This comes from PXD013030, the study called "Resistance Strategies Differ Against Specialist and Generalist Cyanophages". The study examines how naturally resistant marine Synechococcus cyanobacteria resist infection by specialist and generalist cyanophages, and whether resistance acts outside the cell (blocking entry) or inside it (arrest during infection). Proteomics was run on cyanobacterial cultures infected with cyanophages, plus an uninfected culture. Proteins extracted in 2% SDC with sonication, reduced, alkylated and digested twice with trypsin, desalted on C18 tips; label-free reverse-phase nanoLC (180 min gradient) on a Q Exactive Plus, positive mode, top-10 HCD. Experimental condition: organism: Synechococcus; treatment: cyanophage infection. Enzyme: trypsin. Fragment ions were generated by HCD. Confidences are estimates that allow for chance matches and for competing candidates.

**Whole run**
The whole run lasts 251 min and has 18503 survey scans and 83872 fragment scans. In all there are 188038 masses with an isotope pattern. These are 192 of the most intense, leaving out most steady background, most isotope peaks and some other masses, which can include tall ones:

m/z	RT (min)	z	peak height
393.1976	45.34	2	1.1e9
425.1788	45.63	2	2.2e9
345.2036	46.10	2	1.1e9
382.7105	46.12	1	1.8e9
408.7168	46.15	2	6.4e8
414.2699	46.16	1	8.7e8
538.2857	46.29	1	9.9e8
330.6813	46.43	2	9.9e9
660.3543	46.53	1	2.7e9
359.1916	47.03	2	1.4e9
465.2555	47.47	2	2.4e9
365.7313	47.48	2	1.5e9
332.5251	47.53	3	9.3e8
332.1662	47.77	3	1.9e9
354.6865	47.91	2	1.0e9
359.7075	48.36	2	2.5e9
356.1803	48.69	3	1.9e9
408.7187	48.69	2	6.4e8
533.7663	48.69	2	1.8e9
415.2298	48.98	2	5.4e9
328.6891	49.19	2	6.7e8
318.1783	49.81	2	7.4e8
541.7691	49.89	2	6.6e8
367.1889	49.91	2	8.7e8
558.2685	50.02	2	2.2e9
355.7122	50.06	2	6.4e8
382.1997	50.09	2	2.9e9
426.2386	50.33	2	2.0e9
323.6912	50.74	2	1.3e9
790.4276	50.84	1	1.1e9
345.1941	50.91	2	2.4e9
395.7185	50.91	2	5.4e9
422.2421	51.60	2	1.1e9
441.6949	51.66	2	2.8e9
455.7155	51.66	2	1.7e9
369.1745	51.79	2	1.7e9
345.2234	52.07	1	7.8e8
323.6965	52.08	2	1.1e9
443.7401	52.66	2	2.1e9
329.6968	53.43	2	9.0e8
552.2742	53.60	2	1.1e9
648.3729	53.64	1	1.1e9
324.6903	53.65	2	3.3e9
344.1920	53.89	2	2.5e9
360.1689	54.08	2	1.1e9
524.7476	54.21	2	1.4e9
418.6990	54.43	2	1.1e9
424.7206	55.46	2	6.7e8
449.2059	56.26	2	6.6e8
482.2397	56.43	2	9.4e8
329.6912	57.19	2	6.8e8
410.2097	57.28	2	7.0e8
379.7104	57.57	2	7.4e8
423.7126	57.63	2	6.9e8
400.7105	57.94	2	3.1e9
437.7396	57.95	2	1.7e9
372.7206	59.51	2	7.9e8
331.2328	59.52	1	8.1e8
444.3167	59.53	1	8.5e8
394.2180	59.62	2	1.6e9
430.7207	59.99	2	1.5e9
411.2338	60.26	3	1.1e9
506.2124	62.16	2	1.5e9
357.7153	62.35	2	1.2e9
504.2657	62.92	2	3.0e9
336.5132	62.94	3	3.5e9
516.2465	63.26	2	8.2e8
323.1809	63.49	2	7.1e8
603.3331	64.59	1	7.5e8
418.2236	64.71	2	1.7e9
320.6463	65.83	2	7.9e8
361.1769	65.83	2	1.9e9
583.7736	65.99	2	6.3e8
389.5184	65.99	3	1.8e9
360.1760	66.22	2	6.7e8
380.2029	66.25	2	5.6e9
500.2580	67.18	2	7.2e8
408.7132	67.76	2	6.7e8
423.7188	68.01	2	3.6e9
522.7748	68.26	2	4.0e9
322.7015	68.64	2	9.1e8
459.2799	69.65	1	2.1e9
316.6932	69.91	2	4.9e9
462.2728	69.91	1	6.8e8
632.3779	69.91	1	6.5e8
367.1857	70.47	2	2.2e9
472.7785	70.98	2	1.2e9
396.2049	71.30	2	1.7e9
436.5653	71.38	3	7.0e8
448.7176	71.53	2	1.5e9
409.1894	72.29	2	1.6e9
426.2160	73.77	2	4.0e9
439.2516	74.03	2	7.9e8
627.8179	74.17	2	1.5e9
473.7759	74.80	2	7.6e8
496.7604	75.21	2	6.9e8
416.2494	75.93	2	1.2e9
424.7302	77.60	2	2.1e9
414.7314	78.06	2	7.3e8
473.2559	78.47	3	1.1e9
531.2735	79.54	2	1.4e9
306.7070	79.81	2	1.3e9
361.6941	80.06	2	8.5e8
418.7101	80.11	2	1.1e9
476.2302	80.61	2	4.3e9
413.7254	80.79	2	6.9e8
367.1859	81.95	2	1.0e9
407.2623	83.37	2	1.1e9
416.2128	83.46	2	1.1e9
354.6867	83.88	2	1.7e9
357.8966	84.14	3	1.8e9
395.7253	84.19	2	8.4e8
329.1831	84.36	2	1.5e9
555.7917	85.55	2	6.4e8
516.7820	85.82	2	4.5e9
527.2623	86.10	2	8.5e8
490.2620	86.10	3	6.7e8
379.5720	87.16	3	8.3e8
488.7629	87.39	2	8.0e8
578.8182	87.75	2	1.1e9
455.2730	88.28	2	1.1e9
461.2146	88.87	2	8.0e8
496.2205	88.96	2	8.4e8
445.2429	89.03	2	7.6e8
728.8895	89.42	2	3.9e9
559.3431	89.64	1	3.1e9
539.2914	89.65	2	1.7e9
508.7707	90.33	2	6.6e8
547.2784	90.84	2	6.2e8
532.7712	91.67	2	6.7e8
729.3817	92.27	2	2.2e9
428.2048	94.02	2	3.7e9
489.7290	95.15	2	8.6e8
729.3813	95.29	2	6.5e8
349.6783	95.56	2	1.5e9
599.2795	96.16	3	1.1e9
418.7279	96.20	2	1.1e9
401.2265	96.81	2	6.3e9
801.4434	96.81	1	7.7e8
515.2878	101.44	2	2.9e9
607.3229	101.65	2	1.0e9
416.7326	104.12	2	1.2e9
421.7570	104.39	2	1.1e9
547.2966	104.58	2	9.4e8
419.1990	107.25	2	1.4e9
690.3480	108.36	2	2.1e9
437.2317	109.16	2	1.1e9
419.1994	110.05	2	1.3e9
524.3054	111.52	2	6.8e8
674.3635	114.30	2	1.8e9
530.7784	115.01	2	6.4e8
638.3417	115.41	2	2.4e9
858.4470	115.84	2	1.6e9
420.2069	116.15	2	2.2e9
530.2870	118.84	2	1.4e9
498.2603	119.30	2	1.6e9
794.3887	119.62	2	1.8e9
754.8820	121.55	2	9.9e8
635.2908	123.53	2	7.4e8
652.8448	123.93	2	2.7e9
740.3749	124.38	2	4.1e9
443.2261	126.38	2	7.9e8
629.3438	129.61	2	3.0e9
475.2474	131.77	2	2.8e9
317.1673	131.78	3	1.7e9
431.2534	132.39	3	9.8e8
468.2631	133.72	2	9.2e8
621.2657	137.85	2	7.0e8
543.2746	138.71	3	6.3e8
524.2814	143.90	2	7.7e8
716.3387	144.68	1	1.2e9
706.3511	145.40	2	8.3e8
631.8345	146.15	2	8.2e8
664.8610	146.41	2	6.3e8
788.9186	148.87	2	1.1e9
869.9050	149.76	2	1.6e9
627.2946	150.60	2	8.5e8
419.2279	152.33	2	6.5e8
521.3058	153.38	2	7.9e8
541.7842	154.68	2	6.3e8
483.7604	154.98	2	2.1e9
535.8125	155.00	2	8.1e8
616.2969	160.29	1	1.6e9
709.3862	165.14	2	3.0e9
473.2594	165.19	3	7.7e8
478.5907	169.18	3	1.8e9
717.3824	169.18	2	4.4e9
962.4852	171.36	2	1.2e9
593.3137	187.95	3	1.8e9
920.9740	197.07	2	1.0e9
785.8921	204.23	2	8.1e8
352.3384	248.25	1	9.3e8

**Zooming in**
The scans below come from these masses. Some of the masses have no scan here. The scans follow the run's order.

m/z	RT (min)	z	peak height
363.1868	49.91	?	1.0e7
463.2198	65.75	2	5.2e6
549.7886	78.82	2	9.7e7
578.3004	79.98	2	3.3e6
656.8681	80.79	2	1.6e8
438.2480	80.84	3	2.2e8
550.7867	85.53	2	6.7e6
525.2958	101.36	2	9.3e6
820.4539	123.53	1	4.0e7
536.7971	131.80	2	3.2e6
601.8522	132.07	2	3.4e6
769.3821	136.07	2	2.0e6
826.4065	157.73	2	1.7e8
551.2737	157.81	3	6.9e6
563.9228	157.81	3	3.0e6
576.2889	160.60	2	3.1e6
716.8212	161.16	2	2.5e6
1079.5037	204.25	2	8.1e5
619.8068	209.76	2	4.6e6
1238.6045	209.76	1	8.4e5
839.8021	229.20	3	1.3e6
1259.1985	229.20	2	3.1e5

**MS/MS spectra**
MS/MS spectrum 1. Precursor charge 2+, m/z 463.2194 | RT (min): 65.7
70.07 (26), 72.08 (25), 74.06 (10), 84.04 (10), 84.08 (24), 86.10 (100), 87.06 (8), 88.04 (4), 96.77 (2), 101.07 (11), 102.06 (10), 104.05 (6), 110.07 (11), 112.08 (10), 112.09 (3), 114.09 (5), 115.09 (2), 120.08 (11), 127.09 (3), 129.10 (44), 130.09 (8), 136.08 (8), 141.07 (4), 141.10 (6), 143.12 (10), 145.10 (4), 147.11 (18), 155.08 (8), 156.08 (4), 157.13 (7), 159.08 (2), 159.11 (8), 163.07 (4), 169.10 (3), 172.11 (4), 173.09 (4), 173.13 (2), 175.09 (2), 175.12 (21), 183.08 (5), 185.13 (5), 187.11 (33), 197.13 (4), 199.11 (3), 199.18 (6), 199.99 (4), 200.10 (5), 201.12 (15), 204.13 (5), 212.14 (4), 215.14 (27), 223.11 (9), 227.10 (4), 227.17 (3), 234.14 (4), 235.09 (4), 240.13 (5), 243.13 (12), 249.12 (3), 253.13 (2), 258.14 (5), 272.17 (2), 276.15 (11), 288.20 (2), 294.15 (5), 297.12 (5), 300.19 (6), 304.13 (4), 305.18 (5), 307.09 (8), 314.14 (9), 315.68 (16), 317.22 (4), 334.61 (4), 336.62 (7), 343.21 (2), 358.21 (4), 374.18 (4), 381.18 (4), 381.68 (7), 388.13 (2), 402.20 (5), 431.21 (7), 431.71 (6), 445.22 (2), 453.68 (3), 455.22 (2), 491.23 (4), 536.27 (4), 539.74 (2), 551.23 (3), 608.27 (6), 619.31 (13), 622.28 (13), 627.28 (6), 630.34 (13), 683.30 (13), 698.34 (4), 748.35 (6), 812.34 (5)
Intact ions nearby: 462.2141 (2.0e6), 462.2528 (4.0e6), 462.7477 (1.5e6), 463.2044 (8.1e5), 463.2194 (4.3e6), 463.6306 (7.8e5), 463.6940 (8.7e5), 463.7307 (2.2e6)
Candidate: LEM(ox)ELM(ox)K - firm
Peak annotations:
86.10	imm L/I
129.10	y1-H2O
215.14	a2
84.08	imm K-NH3
147.11	y1
683.30	y5
619.31	y5-CH4SO
243.13	b2
84.04	imm E-H2O
102.06	imm E
130.09	y1-NH3
748.35	y6-CH4SO
104.05	imm M
812.34	y6
294.15	y2
536.27	y4

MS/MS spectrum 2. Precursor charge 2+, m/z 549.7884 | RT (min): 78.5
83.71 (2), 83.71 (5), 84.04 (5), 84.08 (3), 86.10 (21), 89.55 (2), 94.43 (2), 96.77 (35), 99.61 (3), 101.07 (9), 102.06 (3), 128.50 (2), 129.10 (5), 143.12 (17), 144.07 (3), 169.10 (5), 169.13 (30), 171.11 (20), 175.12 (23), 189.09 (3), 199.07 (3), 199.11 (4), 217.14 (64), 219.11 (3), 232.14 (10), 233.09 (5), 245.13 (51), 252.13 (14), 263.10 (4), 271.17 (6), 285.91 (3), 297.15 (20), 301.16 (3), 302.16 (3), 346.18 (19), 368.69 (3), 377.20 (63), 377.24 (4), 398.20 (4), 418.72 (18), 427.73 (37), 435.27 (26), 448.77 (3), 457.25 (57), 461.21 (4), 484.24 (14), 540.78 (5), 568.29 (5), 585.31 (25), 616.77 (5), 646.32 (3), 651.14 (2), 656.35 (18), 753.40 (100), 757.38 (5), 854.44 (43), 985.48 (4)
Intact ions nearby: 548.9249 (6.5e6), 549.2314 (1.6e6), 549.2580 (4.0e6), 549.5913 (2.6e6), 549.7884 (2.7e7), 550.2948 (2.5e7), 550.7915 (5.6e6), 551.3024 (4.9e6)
Candidate: LMTPAQPQGR - firm
Peak annotations:
753.40	y7
217.14	a2
377.20	y7(2+)
457.25	y4
245.13	b2
854.44	y8
427.73	y8(2+)
585.31	y5
175.12	y1
86.10	imm L/I
171.11	internal-TP-CO
297.15	internal-PAQ
346.18	b3
418.72	y8-H2O(2+)
656.35	y6
484.24	y9-H2O(2+)
232.14	y2
101.07	imm Q
540.78	prec-H2O(2+)
84.04	imm Q-NH3
233.09	internal-MT
169.10	internal-PA
568.29	y5-NH3
199.11	internal-TP
398.20	internal-TPAQ
985.48	y9
368.69	y7-NH3(2+)

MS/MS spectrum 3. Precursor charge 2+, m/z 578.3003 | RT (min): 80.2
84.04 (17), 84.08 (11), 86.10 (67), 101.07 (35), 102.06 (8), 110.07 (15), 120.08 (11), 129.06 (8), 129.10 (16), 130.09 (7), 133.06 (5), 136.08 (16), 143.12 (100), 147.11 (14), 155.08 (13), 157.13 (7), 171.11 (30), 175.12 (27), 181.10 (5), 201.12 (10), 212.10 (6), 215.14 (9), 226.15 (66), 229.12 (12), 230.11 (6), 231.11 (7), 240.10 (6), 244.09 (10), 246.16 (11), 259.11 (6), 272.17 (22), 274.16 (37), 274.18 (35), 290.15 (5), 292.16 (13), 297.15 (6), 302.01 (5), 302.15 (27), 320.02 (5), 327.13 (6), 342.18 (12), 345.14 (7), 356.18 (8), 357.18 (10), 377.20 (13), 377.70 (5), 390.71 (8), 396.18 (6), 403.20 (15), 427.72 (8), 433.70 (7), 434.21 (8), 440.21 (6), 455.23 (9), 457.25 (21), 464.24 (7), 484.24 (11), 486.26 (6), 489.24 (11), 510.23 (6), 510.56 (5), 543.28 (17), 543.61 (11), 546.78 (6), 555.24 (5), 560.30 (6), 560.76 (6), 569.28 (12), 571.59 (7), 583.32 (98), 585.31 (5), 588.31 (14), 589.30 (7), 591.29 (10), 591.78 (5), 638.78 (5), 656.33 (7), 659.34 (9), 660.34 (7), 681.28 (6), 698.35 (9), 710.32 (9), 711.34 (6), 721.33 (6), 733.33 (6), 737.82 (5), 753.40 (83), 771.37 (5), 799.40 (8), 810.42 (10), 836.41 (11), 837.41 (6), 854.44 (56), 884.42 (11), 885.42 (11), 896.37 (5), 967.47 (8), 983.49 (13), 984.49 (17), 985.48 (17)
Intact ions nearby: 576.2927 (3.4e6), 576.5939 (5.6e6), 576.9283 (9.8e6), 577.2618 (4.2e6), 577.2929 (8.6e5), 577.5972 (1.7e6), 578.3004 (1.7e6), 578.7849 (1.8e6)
Compared with scan 2, this peptide measures about 57.02 Da heavier. Recurring here: that scan's y1, y4, y5, y7, y7(2+), y8, y8(2+) and y9. Moved by the same mass: scan 2's b2 to 302.15, b3 to 403.20.
Candidate: (cam)-LMTPAQPQGR - good
Peak annotations:
143.12	a1
753.40	y7
86.10	imm L/I
854.44	y8
274.16	a2
101.07	imm Q
171.11	b1
302.15	b2
175.12	y1
457.25	y4
84.04	imm Q-NH3
985.48	y9
403.20	b3
377.20	y7(2+)
484.24	y9-H2O(2+)
967.47	y9-H2O
427.72	y8(2+)
297.15	internal-PAQ
585.31	y5

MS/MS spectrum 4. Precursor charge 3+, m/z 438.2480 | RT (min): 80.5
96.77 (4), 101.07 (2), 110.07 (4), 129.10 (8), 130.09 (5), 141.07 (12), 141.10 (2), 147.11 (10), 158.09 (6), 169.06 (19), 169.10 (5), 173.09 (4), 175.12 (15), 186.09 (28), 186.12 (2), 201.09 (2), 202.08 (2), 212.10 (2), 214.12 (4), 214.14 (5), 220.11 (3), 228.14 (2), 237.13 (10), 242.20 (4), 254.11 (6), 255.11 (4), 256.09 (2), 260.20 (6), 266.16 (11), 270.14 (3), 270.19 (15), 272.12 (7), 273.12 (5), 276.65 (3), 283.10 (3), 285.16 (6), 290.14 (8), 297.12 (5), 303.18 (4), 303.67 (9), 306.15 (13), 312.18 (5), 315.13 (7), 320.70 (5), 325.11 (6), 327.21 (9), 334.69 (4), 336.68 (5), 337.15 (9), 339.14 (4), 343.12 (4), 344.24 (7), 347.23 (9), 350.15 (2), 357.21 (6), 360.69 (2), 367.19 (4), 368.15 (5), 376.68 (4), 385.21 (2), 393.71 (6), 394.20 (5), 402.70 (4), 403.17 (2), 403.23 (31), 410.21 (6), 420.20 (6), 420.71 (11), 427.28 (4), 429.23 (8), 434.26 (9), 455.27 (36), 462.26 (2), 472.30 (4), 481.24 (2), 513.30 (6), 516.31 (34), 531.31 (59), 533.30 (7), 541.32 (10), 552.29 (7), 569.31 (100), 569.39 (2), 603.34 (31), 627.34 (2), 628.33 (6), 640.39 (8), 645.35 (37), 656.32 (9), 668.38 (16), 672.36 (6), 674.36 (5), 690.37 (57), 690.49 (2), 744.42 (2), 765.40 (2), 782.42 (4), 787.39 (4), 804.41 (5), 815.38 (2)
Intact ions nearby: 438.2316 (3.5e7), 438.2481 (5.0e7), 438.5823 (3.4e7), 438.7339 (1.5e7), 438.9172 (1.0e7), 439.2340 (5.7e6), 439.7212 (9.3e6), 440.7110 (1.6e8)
Candidate: RIGQNVNPSSIK - firm
Peak annotations:
569.31	b5
531.31	y5
645.35	y6
455.27	b4
668.38	b6
270.19	b2
266.16	y5(2+)
541.32	a5
147.11	y1
347.23	y3
327.21	b3
434.26	y4
129.10	y1-H2O
640.39	a6
272.12	internal-PSS
552.29	b5-NH3
628.33	y6-NH3
254.11	internal-PSS-H2O
285.16	b5(2+)
260.20	y2
513.30	y5-H2O
130.09	y1-NH3
242.20	a2
427.28	a4
334.69	b6(2+)
782.42	b7
276.65	b5-NH3(2+)
385.21	internal-PSSI
228.14	b4(2+)
765.40	b7-NH3
627.34	y6-H2O
101.07	imm Q
744.42	y7
Another precursor seems to contribute: ANSSLLDR [z=2] - y1 175.12, b2 186.09, b3 273.12, y2 290.14, y3 403.23, y4 516.31, y5 603.34, y6 690.37, y7 804.41

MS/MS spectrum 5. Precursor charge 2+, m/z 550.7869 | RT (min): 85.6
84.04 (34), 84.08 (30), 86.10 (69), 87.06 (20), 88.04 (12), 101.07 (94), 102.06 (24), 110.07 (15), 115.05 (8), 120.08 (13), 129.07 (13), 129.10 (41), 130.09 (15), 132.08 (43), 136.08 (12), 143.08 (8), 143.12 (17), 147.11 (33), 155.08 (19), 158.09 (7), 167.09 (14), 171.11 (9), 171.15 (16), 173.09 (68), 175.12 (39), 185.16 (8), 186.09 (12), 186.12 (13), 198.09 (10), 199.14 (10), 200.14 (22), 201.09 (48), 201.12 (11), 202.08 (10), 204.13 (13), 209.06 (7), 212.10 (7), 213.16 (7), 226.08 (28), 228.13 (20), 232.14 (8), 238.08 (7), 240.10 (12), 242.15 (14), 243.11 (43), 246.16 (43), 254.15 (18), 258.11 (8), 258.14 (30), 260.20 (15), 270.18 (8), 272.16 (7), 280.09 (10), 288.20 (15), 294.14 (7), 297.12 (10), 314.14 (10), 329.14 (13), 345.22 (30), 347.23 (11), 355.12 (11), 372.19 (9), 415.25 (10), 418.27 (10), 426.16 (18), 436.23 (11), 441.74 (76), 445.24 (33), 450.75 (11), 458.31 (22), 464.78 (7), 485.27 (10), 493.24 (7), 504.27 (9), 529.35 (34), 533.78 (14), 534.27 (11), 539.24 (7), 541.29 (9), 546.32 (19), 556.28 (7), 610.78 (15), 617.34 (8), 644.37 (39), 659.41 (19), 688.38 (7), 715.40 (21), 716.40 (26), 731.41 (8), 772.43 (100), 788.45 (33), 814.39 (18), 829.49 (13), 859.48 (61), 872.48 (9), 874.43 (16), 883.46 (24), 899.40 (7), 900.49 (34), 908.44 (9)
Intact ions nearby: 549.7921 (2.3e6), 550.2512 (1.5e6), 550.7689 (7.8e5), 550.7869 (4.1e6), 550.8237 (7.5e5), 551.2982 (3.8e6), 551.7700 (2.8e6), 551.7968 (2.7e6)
Candidate: AEQGADALVAR - firm
Peak annotations:
772.43	y8
101.07	imm Q
441.74	y9-H2O(2+)
86.10	imm L/I
173.09	a2
201.09	b2
246.16	y2
175.12	y1
644.37	y6
529.35	y5
900.49	y9
84.04	imm E-H2O
345.22	y3
883.46	y9-NH3
102.06	imm E
458.31	y4
715.40	y7
329.14	b3
88.04	imm D
450.75	y9(2+)
908.44	b10-H2O
258.11	internal-ADA
158.09	y1-NH3

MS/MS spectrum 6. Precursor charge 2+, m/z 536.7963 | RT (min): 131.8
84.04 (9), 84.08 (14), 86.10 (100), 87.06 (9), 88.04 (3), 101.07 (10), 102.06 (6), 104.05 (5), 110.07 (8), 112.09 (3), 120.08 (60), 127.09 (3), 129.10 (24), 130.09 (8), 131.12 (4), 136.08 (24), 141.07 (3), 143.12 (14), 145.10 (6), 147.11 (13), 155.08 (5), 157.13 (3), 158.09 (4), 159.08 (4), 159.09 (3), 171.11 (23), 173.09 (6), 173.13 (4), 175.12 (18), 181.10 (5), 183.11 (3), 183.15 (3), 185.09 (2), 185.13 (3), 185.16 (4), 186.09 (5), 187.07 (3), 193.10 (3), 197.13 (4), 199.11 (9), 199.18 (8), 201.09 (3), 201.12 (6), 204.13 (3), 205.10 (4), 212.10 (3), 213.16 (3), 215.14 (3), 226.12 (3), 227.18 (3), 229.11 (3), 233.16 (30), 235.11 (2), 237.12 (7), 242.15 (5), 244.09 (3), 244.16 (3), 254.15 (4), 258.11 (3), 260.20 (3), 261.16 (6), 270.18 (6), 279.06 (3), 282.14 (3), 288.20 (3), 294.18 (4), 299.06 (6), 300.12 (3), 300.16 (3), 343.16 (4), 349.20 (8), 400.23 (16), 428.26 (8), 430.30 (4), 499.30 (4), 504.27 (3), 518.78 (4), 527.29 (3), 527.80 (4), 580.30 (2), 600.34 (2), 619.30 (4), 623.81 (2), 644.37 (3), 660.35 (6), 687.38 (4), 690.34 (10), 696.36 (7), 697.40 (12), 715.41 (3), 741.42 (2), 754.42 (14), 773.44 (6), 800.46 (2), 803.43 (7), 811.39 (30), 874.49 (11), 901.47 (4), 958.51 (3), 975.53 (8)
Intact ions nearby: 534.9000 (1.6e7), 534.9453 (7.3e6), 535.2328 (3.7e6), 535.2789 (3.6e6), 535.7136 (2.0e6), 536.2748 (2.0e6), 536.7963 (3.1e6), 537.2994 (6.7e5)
Candidate: PTTLDDGLLK - good
Peak annotations:
86.10	imm L/I
129.10	y1-H2O
171.11	a2
84.08	imm K-NH3
147.11	y1
874.49	y8
199.11	b2
130.09	y1-NH3
975.53	y9
660.35	y6
773.44	y7
181.10	b2-H2O
430.30	y4
282.14	b3-H2O
958.51	y9-NH3
88.04	imm D
260.20	y2
300.16	b3

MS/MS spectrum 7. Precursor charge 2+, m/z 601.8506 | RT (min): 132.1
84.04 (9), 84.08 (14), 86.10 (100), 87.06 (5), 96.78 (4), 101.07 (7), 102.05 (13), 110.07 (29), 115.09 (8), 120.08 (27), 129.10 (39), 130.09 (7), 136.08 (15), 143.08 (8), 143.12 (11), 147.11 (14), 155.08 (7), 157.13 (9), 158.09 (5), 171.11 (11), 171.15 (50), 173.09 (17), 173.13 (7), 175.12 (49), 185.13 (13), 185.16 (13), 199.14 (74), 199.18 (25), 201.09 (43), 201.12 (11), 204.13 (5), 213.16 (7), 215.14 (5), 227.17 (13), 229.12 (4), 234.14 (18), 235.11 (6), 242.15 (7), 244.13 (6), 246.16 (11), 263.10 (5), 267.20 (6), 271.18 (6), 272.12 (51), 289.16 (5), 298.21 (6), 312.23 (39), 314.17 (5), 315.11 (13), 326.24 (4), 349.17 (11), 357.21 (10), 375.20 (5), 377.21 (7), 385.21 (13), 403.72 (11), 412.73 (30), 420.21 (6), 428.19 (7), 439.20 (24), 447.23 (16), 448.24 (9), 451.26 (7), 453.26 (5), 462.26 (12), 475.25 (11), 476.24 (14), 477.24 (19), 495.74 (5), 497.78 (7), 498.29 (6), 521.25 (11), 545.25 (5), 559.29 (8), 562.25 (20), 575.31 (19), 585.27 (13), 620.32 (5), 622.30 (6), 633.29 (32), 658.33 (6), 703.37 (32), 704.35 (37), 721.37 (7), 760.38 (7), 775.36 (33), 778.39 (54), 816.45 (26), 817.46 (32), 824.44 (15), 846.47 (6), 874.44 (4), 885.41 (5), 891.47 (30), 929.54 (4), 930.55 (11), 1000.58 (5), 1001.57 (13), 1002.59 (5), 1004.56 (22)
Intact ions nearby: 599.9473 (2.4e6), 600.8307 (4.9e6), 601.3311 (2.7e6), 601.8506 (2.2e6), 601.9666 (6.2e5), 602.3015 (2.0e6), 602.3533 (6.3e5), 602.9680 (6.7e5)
Candidate: VVILGTVTAN(deam)SK - firm
Peak annotations:
86.10	imm L/I
199.14	b2
778.39	y8
171.15	a2
129.10	y1-H2O
312.23	b3
704.35	y7-NH3
891.47	y9
1004.56	y10
234.14	y2
84.08	imm K-NH3
147.11	y1
521.25	y5
349.17	y3
721.37	y7
760.38	y8-H2O
130.09	y1-NH3
420.21	y4
620.32	y6
874.44	y9-NH3
326.24	internal-VIL

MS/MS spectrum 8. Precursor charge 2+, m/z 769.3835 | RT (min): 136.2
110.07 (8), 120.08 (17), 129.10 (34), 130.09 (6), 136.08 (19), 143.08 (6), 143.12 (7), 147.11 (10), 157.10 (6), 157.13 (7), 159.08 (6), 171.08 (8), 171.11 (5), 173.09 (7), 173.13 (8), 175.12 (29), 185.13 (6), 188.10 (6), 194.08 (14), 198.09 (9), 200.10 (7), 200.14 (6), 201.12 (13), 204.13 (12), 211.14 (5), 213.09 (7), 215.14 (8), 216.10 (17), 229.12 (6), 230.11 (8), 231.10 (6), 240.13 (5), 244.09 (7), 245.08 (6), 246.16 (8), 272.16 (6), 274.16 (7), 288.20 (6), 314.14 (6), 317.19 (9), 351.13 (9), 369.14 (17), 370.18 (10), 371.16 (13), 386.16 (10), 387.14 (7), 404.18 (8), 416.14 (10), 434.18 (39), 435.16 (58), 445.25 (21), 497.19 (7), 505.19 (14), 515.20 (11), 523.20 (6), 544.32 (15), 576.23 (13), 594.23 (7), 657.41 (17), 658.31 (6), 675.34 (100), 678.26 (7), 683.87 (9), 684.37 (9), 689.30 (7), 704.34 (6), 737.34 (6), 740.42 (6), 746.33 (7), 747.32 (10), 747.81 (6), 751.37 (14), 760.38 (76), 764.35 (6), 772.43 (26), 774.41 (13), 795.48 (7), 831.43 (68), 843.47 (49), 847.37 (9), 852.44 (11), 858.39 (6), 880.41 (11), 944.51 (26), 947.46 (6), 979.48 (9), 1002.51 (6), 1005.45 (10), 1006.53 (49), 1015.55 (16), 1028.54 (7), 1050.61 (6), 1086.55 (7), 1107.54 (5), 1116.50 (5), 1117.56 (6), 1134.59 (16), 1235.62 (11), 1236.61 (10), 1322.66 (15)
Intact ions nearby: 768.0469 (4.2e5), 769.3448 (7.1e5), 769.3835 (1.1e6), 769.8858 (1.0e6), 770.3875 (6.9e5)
Candidate: QSSTQYADLVQAAR - firm
Peak annotations:
760.38	prec-H2O(2+)
843.47	y8
1006.53	y9
175.12	y1
772.43	y7
445.25	y4
136.08	imm Y
216.10	b2
657.41	y6
1134.59	y10
544.32	y5
1322.66	y12
1235.62	y11
515.20	b5-NH3
386.16	b4-H2O
198.09	b2-H2O
317.19	y3
246.16	y2
404.18	b4
387.14	b4-NH3
678.26	b6-NH3
1117.56	y10-NH3
188.10	a2

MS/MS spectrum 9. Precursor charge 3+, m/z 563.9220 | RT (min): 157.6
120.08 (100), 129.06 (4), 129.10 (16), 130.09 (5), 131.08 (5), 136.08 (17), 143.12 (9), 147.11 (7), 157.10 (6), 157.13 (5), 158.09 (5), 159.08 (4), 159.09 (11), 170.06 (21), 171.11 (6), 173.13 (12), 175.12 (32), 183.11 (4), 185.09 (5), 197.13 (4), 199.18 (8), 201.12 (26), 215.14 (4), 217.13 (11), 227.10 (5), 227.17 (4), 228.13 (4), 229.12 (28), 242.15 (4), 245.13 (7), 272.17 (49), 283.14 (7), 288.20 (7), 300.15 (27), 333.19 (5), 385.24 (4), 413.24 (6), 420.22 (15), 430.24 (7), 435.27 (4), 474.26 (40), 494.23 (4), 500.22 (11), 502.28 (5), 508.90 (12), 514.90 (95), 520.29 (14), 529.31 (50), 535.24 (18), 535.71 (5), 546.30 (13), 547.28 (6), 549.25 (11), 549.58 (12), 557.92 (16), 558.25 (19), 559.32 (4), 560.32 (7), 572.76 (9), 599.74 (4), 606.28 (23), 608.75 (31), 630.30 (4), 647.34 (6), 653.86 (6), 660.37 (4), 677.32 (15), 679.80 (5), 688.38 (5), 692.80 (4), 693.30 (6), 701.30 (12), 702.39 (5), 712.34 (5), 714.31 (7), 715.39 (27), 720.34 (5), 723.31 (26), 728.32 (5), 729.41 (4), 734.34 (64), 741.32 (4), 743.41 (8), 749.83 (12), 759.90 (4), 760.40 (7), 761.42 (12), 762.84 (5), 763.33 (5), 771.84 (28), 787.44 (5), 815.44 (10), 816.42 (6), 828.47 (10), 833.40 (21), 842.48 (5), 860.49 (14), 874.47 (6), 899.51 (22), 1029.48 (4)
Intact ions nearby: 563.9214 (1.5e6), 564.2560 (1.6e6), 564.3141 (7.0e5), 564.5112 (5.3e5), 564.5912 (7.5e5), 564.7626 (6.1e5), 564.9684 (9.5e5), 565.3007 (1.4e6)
Candidate: FPSFSQGLAQDPTTR with a calcium ion in place of two protons (+37.947 Da); the site is not settled - tentative
Peak annotations:
120.08	imm F
514.90	y14(3+)
474.26	y4
175.12	y1
771.84	y14(2+)
300.15	internal-PTT
723.31	y13(2+)
558.25	prec-NH3(3+)
557.92	prec-H2O(3+)
217.13	a2
245.13	b2
714.31	y13-H2O(2+)
762.84	y14-H2O(2+)
763.33	y14-NH3(2+)
679.80	y12(2+)
158.09	y1-NH3
242.15	internal-GLA

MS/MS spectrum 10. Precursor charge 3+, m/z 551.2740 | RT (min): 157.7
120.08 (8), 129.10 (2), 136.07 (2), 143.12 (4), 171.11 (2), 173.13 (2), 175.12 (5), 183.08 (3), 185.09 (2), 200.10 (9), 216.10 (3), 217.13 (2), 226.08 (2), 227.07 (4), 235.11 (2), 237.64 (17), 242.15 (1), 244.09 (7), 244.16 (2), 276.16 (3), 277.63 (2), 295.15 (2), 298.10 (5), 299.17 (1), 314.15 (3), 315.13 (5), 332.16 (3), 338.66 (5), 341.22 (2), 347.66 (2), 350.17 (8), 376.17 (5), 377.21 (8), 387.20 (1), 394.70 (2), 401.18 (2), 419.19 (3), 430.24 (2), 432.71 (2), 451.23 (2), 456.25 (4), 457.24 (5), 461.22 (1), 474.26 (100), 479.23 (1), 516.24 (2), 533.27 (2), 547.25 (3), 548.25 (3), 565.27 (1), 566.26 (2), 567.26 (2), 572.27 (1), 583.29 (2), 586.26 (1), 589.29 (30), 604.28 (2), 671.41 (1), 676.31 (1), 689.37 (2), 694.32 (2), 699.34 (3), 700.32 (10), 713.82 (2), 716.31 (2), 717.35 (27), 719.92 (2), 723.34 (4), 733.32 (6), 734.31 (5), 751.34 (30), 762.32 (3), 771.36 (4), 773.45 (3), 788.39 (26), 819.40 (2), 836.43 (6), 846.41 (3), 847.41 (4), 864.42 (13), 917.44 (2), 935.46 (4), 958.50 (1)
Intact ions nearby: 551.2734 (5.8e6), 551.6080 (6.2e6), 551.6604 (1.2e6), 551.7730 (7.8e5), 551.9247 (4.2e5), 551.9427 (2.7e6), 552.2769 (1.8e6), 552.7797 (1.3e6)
Candidate: FPSFSQGLAQDPTTR - firm
Peak annotations:
474.26	y4
589.29	y5
751.34	b7
717.35	y6
788.39	y7
237.64	y4(2+)
864.42	b8
700.32	y6-NH3
200.10	internal-AQ
120.08	imm F
350.17	y6-H2O(2+)
377.21	y3
244.09	internal-QD
733.32	b7-H2O
836.43	a8
175.12	y1
734.31	b7-NH3
315.13	internal-AQD
457.24	y4-NH3
935.46	b9
456.25	y4-H2O
143.12	internal-GL-CO
723.34	a7
771.36	y7-NH3
846.41	b8-H2O
699.34	y6-H2O
276.16	y2
548.25	b5-H2O
419.19	internal-PSFS
547.25	internal-PSFSQ
216.10	internal-SQ
314.15	b3-H2O
332.16	b3
171.11	internal-GL
295.15	y5(2+)
694.32	b6
394.70	y7(2+)
185.09	internal-PS
566.26	b5
217.13	a2
917.44	b9-H2O
235.11	internal-SF
451.23	y8(2+)
676.31	b6-H2O
299.17	internal-QGL
479.23	b4
461.22	b4-H2O
958.50	y9
242.15	internal-GLA
572.27	y5-NH3

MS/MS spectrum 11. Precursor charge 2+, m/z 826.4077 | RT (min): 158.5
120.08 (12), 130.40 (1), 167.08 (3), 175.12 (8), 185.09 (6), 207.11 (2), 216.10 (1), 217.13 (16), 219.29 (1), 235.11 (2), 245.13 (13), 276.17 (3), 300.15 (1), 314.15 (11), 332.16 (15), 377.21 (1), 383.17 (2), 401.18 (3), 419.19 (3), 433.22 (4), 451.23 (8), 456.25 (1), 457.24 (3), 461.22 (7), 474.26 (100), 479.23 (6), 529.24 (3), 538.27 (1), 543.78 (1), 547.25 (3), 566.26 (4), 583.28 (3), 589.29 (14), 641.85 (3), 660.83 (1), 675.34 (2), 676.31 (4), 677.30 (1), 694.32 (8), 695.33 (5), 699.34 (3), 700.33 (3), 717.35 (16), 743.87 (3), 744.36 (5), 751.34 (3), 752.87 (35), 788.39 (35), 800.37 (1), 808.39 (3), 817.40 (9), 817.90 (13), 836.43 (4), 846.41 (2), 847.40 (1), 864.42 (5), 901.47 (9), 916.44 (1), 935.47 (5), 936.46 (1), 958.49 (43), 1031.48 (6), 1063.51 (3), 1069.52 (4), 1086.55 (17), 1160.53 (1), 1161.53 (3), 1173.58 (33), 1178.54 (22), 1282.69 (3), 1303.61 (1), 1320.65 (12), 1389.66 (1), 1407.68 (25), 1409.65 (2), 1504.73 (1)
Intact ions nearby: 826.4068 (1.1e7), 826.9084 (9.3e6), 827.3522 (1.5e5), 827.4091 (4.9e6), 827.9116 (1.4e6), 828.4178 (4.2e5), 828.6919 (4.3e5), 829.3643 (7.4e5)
The same neutral mass as scan 10, in a different charge state. The peaks in common include scan 10's y1, y2, y3, y4, y5, y6, y7 and y9.
Candidate: FPSFSQGLAQDPTTR - firm
Peak annotations:
474.26	y4
958.49	y9
788.39	y7
752.87	y14(2+)
1173.58	y11
1407.68	y13
1178.54	b11
1086.55	y10
717.35	y6
217.13	a2
332.16	b3
589.29	y5
817.90	prec-NH3(2+)
245.13	b2
1320.65	y12
120.08	imm F
314.15	b3-H2O
901.47	y8
817.40	prec-H2O(2+)
175.12	y1
694.32	b6
451.23	a4
461.22	b4-H2O
479.23	b4
185.09	internal-PS
864.42	b8
744.36	y14-NH3(2+)
695.33	y13-H2O(2+)
566.26	b5
836.43	a8
1069.52	y10-NH3
676.31	b6-H2O
547.25	internal-PSFSQ
743.87	y14-H2O(2+)
700.33	y6-NH3
457.24	y4-NH3
276.17	y2
699.34	y6-H2O
1063.51	b10
751.34	b7
419.19	internal-PSFS
167.08	internal-PS-H2O
207.11	internal-SF-CO
846.41	b8-H2O
235.11	internal-SF
1389.66	y13-H2O
538.27	a5
847.40	b8-NH3
456.25	y4-H2O
543.78	y10(2+)
660.83	y12(2+)
1303.61	y12-NH3
377.21	y3
677.30	b6-NH3
1160.53	b11-H2O
1504.73	y14
216.10	internal-SQ
300.15	internal-PTT

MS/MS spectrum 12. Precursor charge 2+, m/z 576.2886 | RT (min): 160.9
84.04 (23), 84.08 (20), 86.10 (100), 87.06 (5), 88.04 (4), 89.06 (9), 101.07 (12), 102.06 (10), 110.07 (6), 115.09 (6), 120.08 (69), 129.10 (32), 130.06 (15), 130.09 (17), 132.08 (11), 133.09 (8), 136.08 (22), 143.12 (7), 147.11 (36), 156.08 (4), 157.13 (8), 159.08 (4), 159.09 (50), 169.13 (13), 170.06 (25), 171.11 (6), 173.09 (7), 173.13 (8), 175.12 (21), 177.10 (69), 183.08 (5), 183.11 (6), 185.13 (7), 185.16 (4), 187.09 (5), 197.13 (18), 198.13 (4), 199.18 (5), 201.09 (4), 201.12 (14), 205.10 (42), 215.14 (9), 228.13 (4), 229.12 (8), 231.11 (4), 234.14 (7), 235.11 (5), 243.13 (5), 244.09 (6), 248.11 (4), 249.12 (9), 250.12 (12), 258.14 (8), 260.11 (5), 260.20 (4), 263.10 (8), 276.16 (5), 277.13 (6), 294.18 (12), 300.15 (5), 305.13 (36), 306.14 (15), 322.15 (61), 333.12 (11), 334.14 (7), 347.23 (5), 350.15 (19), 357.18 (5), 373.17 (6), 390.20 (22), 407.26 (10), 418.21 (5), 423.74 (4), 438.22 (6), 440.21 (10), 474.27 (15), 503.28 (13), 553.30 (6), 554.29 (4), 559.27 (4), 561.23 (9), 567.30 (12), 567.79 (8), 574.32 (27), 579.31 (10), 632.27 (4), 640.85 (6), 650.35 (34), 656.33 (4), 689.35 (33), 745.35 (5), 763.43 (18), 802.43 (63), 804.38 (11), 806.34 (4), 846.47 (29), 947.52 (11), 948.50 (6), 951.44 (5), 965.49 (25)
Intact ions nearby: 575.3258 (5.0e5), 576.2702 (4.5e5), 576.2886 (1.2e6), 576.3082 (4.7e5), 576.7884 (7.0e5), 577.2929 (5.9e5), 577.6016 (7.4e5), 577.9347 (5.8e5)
Candidate: WYLDAINEK - firm
Peak annotations:
86.10	imm L/I
802.43	y7
322.15	a2
159.09	imm W
147.11	y1
689.35	y6
129.10	y1-H2O
574.32	y5
965.49	y8
84.04	imm E-H2O
390.20	y3
136.08	imm Y
84.08	imm K-NH3
350.15	b2
130.09	y1-NH3
503.28	y4
102.06	imm E
258.14	y2-H2O
373.17	y3-NH3
87.06	imm N
300.15	internal-LDA
357.18	internal-INE
276.16	y2
88.04	imm D

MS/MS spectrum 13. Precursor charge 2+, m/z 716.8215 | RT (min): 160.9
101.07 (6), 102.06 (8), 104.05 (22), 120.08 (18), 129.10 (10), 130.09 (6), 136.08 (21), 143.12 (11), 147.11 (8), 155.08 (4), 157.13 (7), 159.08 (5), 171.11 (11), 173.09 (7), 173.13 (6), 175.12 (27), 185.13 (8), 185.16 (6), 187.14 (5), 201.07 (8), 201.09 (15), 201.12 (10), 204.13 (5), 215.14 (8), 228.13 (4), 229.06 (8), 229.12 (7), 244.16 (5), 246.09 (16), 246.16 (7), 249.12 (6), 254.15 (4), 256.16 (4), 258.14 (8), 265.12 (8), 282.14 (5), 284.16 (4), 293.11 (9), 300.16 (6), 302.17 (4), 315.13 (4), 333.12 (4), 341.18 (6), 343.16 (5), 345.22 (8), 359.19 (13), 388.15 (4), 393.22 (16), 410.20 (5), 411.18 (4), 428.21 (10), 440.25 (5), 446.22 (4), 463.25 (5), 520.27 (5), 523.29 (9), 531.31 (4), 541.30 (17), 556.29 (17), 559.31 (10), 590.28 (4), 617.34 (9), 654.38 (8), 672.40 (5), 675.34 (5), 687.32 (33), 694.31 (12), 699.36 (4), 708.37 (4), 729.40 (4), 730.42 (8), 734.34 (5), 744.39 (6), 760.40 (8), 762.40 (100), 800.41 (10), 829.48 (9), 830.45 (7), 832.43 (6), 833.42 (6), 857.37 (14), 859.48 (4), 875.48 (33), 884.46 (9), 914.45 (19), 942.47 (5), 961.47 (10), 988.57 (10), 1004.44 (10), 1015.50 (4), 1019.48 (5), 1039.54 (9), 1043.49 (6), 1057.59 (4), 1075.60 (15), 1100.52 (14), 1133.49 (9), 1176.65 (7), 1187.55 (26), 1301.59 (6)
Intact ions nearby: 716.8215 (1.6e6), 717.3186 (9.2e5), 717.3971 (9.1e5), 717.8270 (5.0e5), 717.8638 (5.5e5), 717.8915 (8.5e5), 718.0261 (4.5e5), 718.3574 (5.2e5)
Candidate: MNSGENIMYFAR - firm
Peak annotations:
687.32	y5
175.12	y1
1187.55	y10
104.05	imm M
136.08	imm Y
914.45	y7
120.08	imm F
556.29	y4
393.22	y3
246.09	b2
1100.52	y9
800.41	y6
229.06	b2-NH3
102.06	imm E
246.16	y2
1043.49	y8
1301.59	y11
388.15	internal-NSGE
333.12	b3

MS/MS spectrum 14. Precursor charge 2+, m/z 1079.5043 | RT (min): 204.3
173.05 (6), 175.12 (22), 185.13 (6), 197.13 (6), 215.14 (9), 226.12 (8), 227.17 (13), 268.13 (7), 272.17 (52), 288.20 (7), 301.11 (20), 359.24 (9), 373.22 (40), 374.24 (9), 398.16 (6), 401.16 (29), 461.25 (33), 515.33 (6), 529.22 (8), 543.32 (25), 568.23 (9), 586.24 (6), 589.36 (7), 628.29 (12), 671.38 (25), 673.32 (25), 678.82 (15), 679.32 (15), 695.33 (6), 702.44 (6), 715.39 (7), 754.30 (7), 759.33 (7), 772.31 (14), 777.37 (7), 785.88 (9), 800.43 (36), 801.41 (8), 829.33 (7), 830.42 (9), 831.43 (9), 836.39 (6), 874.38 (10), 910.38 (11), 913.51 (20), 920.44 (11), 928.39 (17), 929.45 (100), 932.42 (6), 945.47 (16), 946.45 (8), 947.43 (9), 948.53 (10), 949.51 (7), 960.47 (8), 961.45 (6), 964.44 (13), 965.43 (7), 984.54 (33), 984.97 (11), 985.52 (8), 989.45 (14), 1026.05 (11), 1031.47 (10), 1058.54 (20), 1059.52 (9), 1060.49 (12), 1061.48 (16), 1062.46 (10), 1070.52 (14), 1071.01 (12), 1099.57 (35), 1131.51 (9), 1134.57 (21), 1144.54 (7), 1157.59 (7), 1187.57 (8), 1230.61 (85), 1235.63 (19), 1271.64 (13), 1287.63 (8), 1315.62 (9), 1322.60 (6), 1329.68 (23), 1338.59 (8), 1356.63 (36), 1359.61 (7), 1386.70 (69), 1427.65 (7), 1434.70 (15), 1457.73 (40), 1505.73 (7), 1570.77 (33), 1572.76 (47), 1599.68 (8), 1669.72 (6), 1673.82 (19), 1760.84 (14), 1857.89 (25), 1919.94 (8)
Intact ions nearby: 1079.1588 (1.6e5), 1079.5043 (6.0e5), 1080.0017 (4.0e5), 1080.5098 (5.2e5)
Candidate: GDQPSTDAGVMDALEQGLTPR - firm
Peak annotations:
929.45	y18(2+)
1230.61	y11
1386.70	y13
272.17	y2
1572.76	y15
1457.73	y14
373.22	y3
800.43	y7
1099.57	y10
984.54	y9
401.16	internal-PSTD
543.32	y5
671.38	y6
1857.89	y18
1329.68	y12
175.12	y1
913.51	y8
301.11	b3
1673.82	y16
928.39	b10
1760.84	y17
772.31	b8
920.44	y18-H2O(2+)
910.38	b10-H2O
984.97	y19-NH3(2+)
568.23	b6-H2O
215.14	internal-LT
529.22	internal-PSTDAG
226.12	internal-QP
754.30	b8-H2O
829.33	b9
185.13	internal-AL
586.24	b6
173.05	b2
197.13	internal-LT-H2O
398.16	b4

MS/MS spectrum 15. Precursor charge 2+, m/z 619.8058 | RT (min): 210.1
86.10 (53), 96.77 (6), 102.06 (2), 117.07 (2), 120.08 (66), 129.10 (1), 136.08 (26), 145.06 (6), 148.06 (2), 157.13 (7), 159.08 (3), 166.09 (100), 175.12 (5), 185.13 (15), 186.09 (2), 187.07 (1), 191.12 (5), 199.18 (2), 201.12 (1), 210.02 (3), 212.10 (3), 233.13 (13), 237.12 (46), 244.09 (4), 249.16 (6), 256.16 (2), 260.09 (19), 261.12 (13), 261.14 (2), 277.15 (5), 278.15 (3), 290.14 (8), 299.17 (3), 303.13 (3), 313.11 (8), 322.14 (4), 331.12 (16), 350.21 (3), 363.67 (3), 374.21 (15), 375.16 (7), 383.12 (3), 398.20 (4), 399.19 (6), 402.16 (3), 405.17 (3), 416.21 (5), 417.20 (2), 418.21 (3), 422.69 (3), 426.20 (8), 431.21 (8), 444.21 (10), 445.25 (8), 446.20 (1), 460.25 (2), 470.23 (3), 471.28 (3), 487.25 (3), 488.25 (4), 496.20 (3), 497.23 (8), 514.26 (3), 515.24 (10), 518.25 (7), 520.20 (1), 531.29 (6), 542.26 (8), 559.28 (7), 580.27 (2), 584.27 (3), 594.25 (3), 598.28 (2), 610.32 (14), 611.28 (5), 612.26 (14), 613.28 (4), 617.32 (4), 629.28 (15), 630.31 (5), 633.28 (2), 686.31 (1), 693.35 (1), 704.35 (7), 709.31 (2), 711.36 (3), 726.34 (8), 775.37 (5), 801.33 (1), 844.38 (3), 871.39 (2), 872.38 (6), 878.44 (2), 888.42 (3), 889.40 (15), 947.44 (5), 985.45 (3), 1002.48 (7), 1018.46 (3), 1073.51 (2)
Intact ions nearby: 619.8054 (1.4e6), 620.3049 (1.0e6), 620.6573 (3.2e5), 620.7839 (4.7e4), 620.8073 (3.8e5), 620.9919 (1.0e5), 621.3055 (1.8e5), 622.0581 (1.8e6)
Candidate: SGDALANPYLAF - firm
Peak annotations:
166.09	y1
120.08	imm F
86.10	imm L/I
237.12	y2
136.08	imm Y
260.09	b3
331.12	b4
889.40	b9
629.28	b7
185.13	internal-AL
374.21	internal-PYL
610.32	y5
612.26	b7-NH3
261.12	internal-PY
233.13	internal-PY-CO
444.21	b5
515.24	b6
726.34	b8
313.11	b4-H2O
426.20	b5-H2O
497.23	b6-H2O
375.16	internal-NPY
157.13	internal-AL-CO
1002.48	b10
145.06	b2
249.16	internal-YL-CO
872.38	b9-NH3
416.21	a5
277.15	internal-YL
611.28	b7-H2O
488.25	internal-NPYL
244.09	internal-GDA
985.45	b10-NH3
350.21	y3
212.10	internal-NP
303.13	a4
159.08	internal-DA-CO
487.25	a6
299.17	internal-LAN
186.09	internal-AN
709.31	b8-NH3
871.39	b9-H2O
1073.51	b11
256.16	internal-ALA
117.07	a2
187.07	internal-DA
446.20	internal-ANPY

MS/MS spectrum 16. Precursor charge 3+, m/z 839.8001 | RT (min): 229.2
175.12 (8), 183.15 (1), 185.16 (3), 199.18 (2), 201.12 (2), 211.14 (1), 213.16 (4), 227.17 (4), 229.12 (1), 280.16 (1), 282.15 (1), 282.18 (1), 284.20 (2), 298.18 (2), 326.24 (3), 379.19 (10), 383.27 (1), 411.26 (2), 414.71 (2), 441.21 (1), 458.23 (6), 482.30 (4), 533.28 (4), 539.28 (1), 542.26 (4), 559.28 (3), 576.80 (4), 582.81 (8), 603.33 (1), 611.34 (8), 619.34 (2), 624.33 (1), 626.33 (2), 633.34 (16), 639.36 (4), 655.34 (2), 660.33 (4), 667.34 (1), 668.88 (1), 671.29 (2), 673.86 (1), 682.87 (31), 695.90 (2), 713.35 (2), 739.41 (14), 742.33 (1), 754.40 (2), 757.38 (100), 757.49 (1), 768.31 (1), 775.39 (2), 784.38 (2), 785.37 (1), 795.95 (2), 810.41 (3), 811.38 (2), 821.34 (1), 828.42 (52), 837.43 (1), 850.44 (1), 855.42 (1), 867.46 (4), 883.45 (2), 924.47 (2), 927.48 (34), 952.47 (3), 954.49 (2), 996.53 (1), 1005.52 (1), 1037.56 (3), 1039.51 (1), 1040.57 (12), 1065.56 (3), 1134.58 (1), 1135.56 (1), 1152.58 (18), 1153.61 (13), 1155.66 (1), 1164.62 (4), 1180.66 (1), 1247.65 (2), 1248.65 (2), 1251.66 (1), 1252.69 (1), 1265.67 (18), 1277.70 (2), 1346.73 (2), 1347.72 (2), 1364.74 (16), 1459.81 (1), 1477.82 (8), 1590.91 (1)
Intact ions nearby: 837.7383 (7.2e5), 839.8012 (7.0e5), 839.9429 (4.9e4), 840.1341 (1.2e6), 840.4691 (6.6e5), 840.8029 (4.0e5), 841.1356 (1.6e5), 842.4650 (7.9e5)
Candidate: LSPLAEQQGLDLVLLVAPTTPADR - firm
Peak annotations:
757.38	y7
828.42	y8
927.48	y9
1265.67	b12
1152.58	b11
1364.74	b13
1040.57	y10
379.19	y7(2+)
175.12	y1
1477.82	b14
611.34	b6
458.23	y4
482.30	b5
660.33	y6
227.17	internal-LL
213.16	internal-LV
867.46	b8
542.26	y5-NH3
559.28	y5
1037.56	b10
185.16	internal-LV-CO
326.24	internal-LVL
810.41	y8-H2O
414.71	y8(2+)
1347.72	b13-H2O+i
199.18	internal-LL-CO
201.12	b2
1346.73	b13-H2O
1248.65	b12-NH3
1247.65	b12-H2O
924.47	b9
298.18	b3
284.20	internal-LVA
1134.58	b11-H2O
211.14	internal-PL
1135.56	b11-NH3
1590.91	b15
183.15	internal-PL-CO
1459.81	b14-H2O
667.34	internal-PLAEQQ
280.16	b3-H2O
282.18	internal-PLA
229.12	internal-LD
441.21	y4-NH3
539.28	internal-PLAEQ

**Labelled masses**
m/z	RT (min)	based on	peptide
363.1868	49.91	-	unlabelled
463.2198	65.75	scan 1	LEM(ox)ELM(ox)K
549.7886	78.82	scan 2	LMTPAQPQGR
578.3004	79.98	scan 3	(cam)-LMTPAQPQGR
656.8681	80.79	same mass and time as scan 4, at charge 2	RIGQNVNPSSIK
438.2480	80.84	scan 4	RIGQNVNPSSIK
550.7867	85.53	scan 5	AEQGADALVAR
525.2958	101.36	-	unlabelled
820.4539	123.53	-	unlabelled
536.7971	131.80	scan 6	PTTLDDGLLK
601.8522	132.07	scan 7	VVILGTVTAN(deam)SK
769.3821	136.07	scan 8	QSSTQYADLVQAAR
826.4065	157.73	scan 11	FPSFSQGLAQDPTTR
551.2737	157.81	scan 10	FPSFSQGLAQDPTTR
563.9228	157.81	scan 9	FPSFSQGLAQDPTTR, carrying a calcium ion in place of two protons (+37.947 Da) at an undetermined site (only a guess)
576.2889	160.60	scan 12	WYLDAINEK
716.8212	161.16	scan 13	MNSGENIMYFAR
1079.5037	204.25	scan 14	GDQPSTDAGVMDALEQGLTPR
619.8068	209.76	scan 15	SGDALANPYLAF
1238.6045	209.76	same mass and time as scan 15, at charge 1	SGDALANPYLAF
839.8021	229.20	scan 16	LSPLAEQQGLDLVLLVAPTTPADR
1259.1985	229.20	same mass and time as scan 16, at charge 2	LSPLAEQQGLDLVLLVAPTTPADR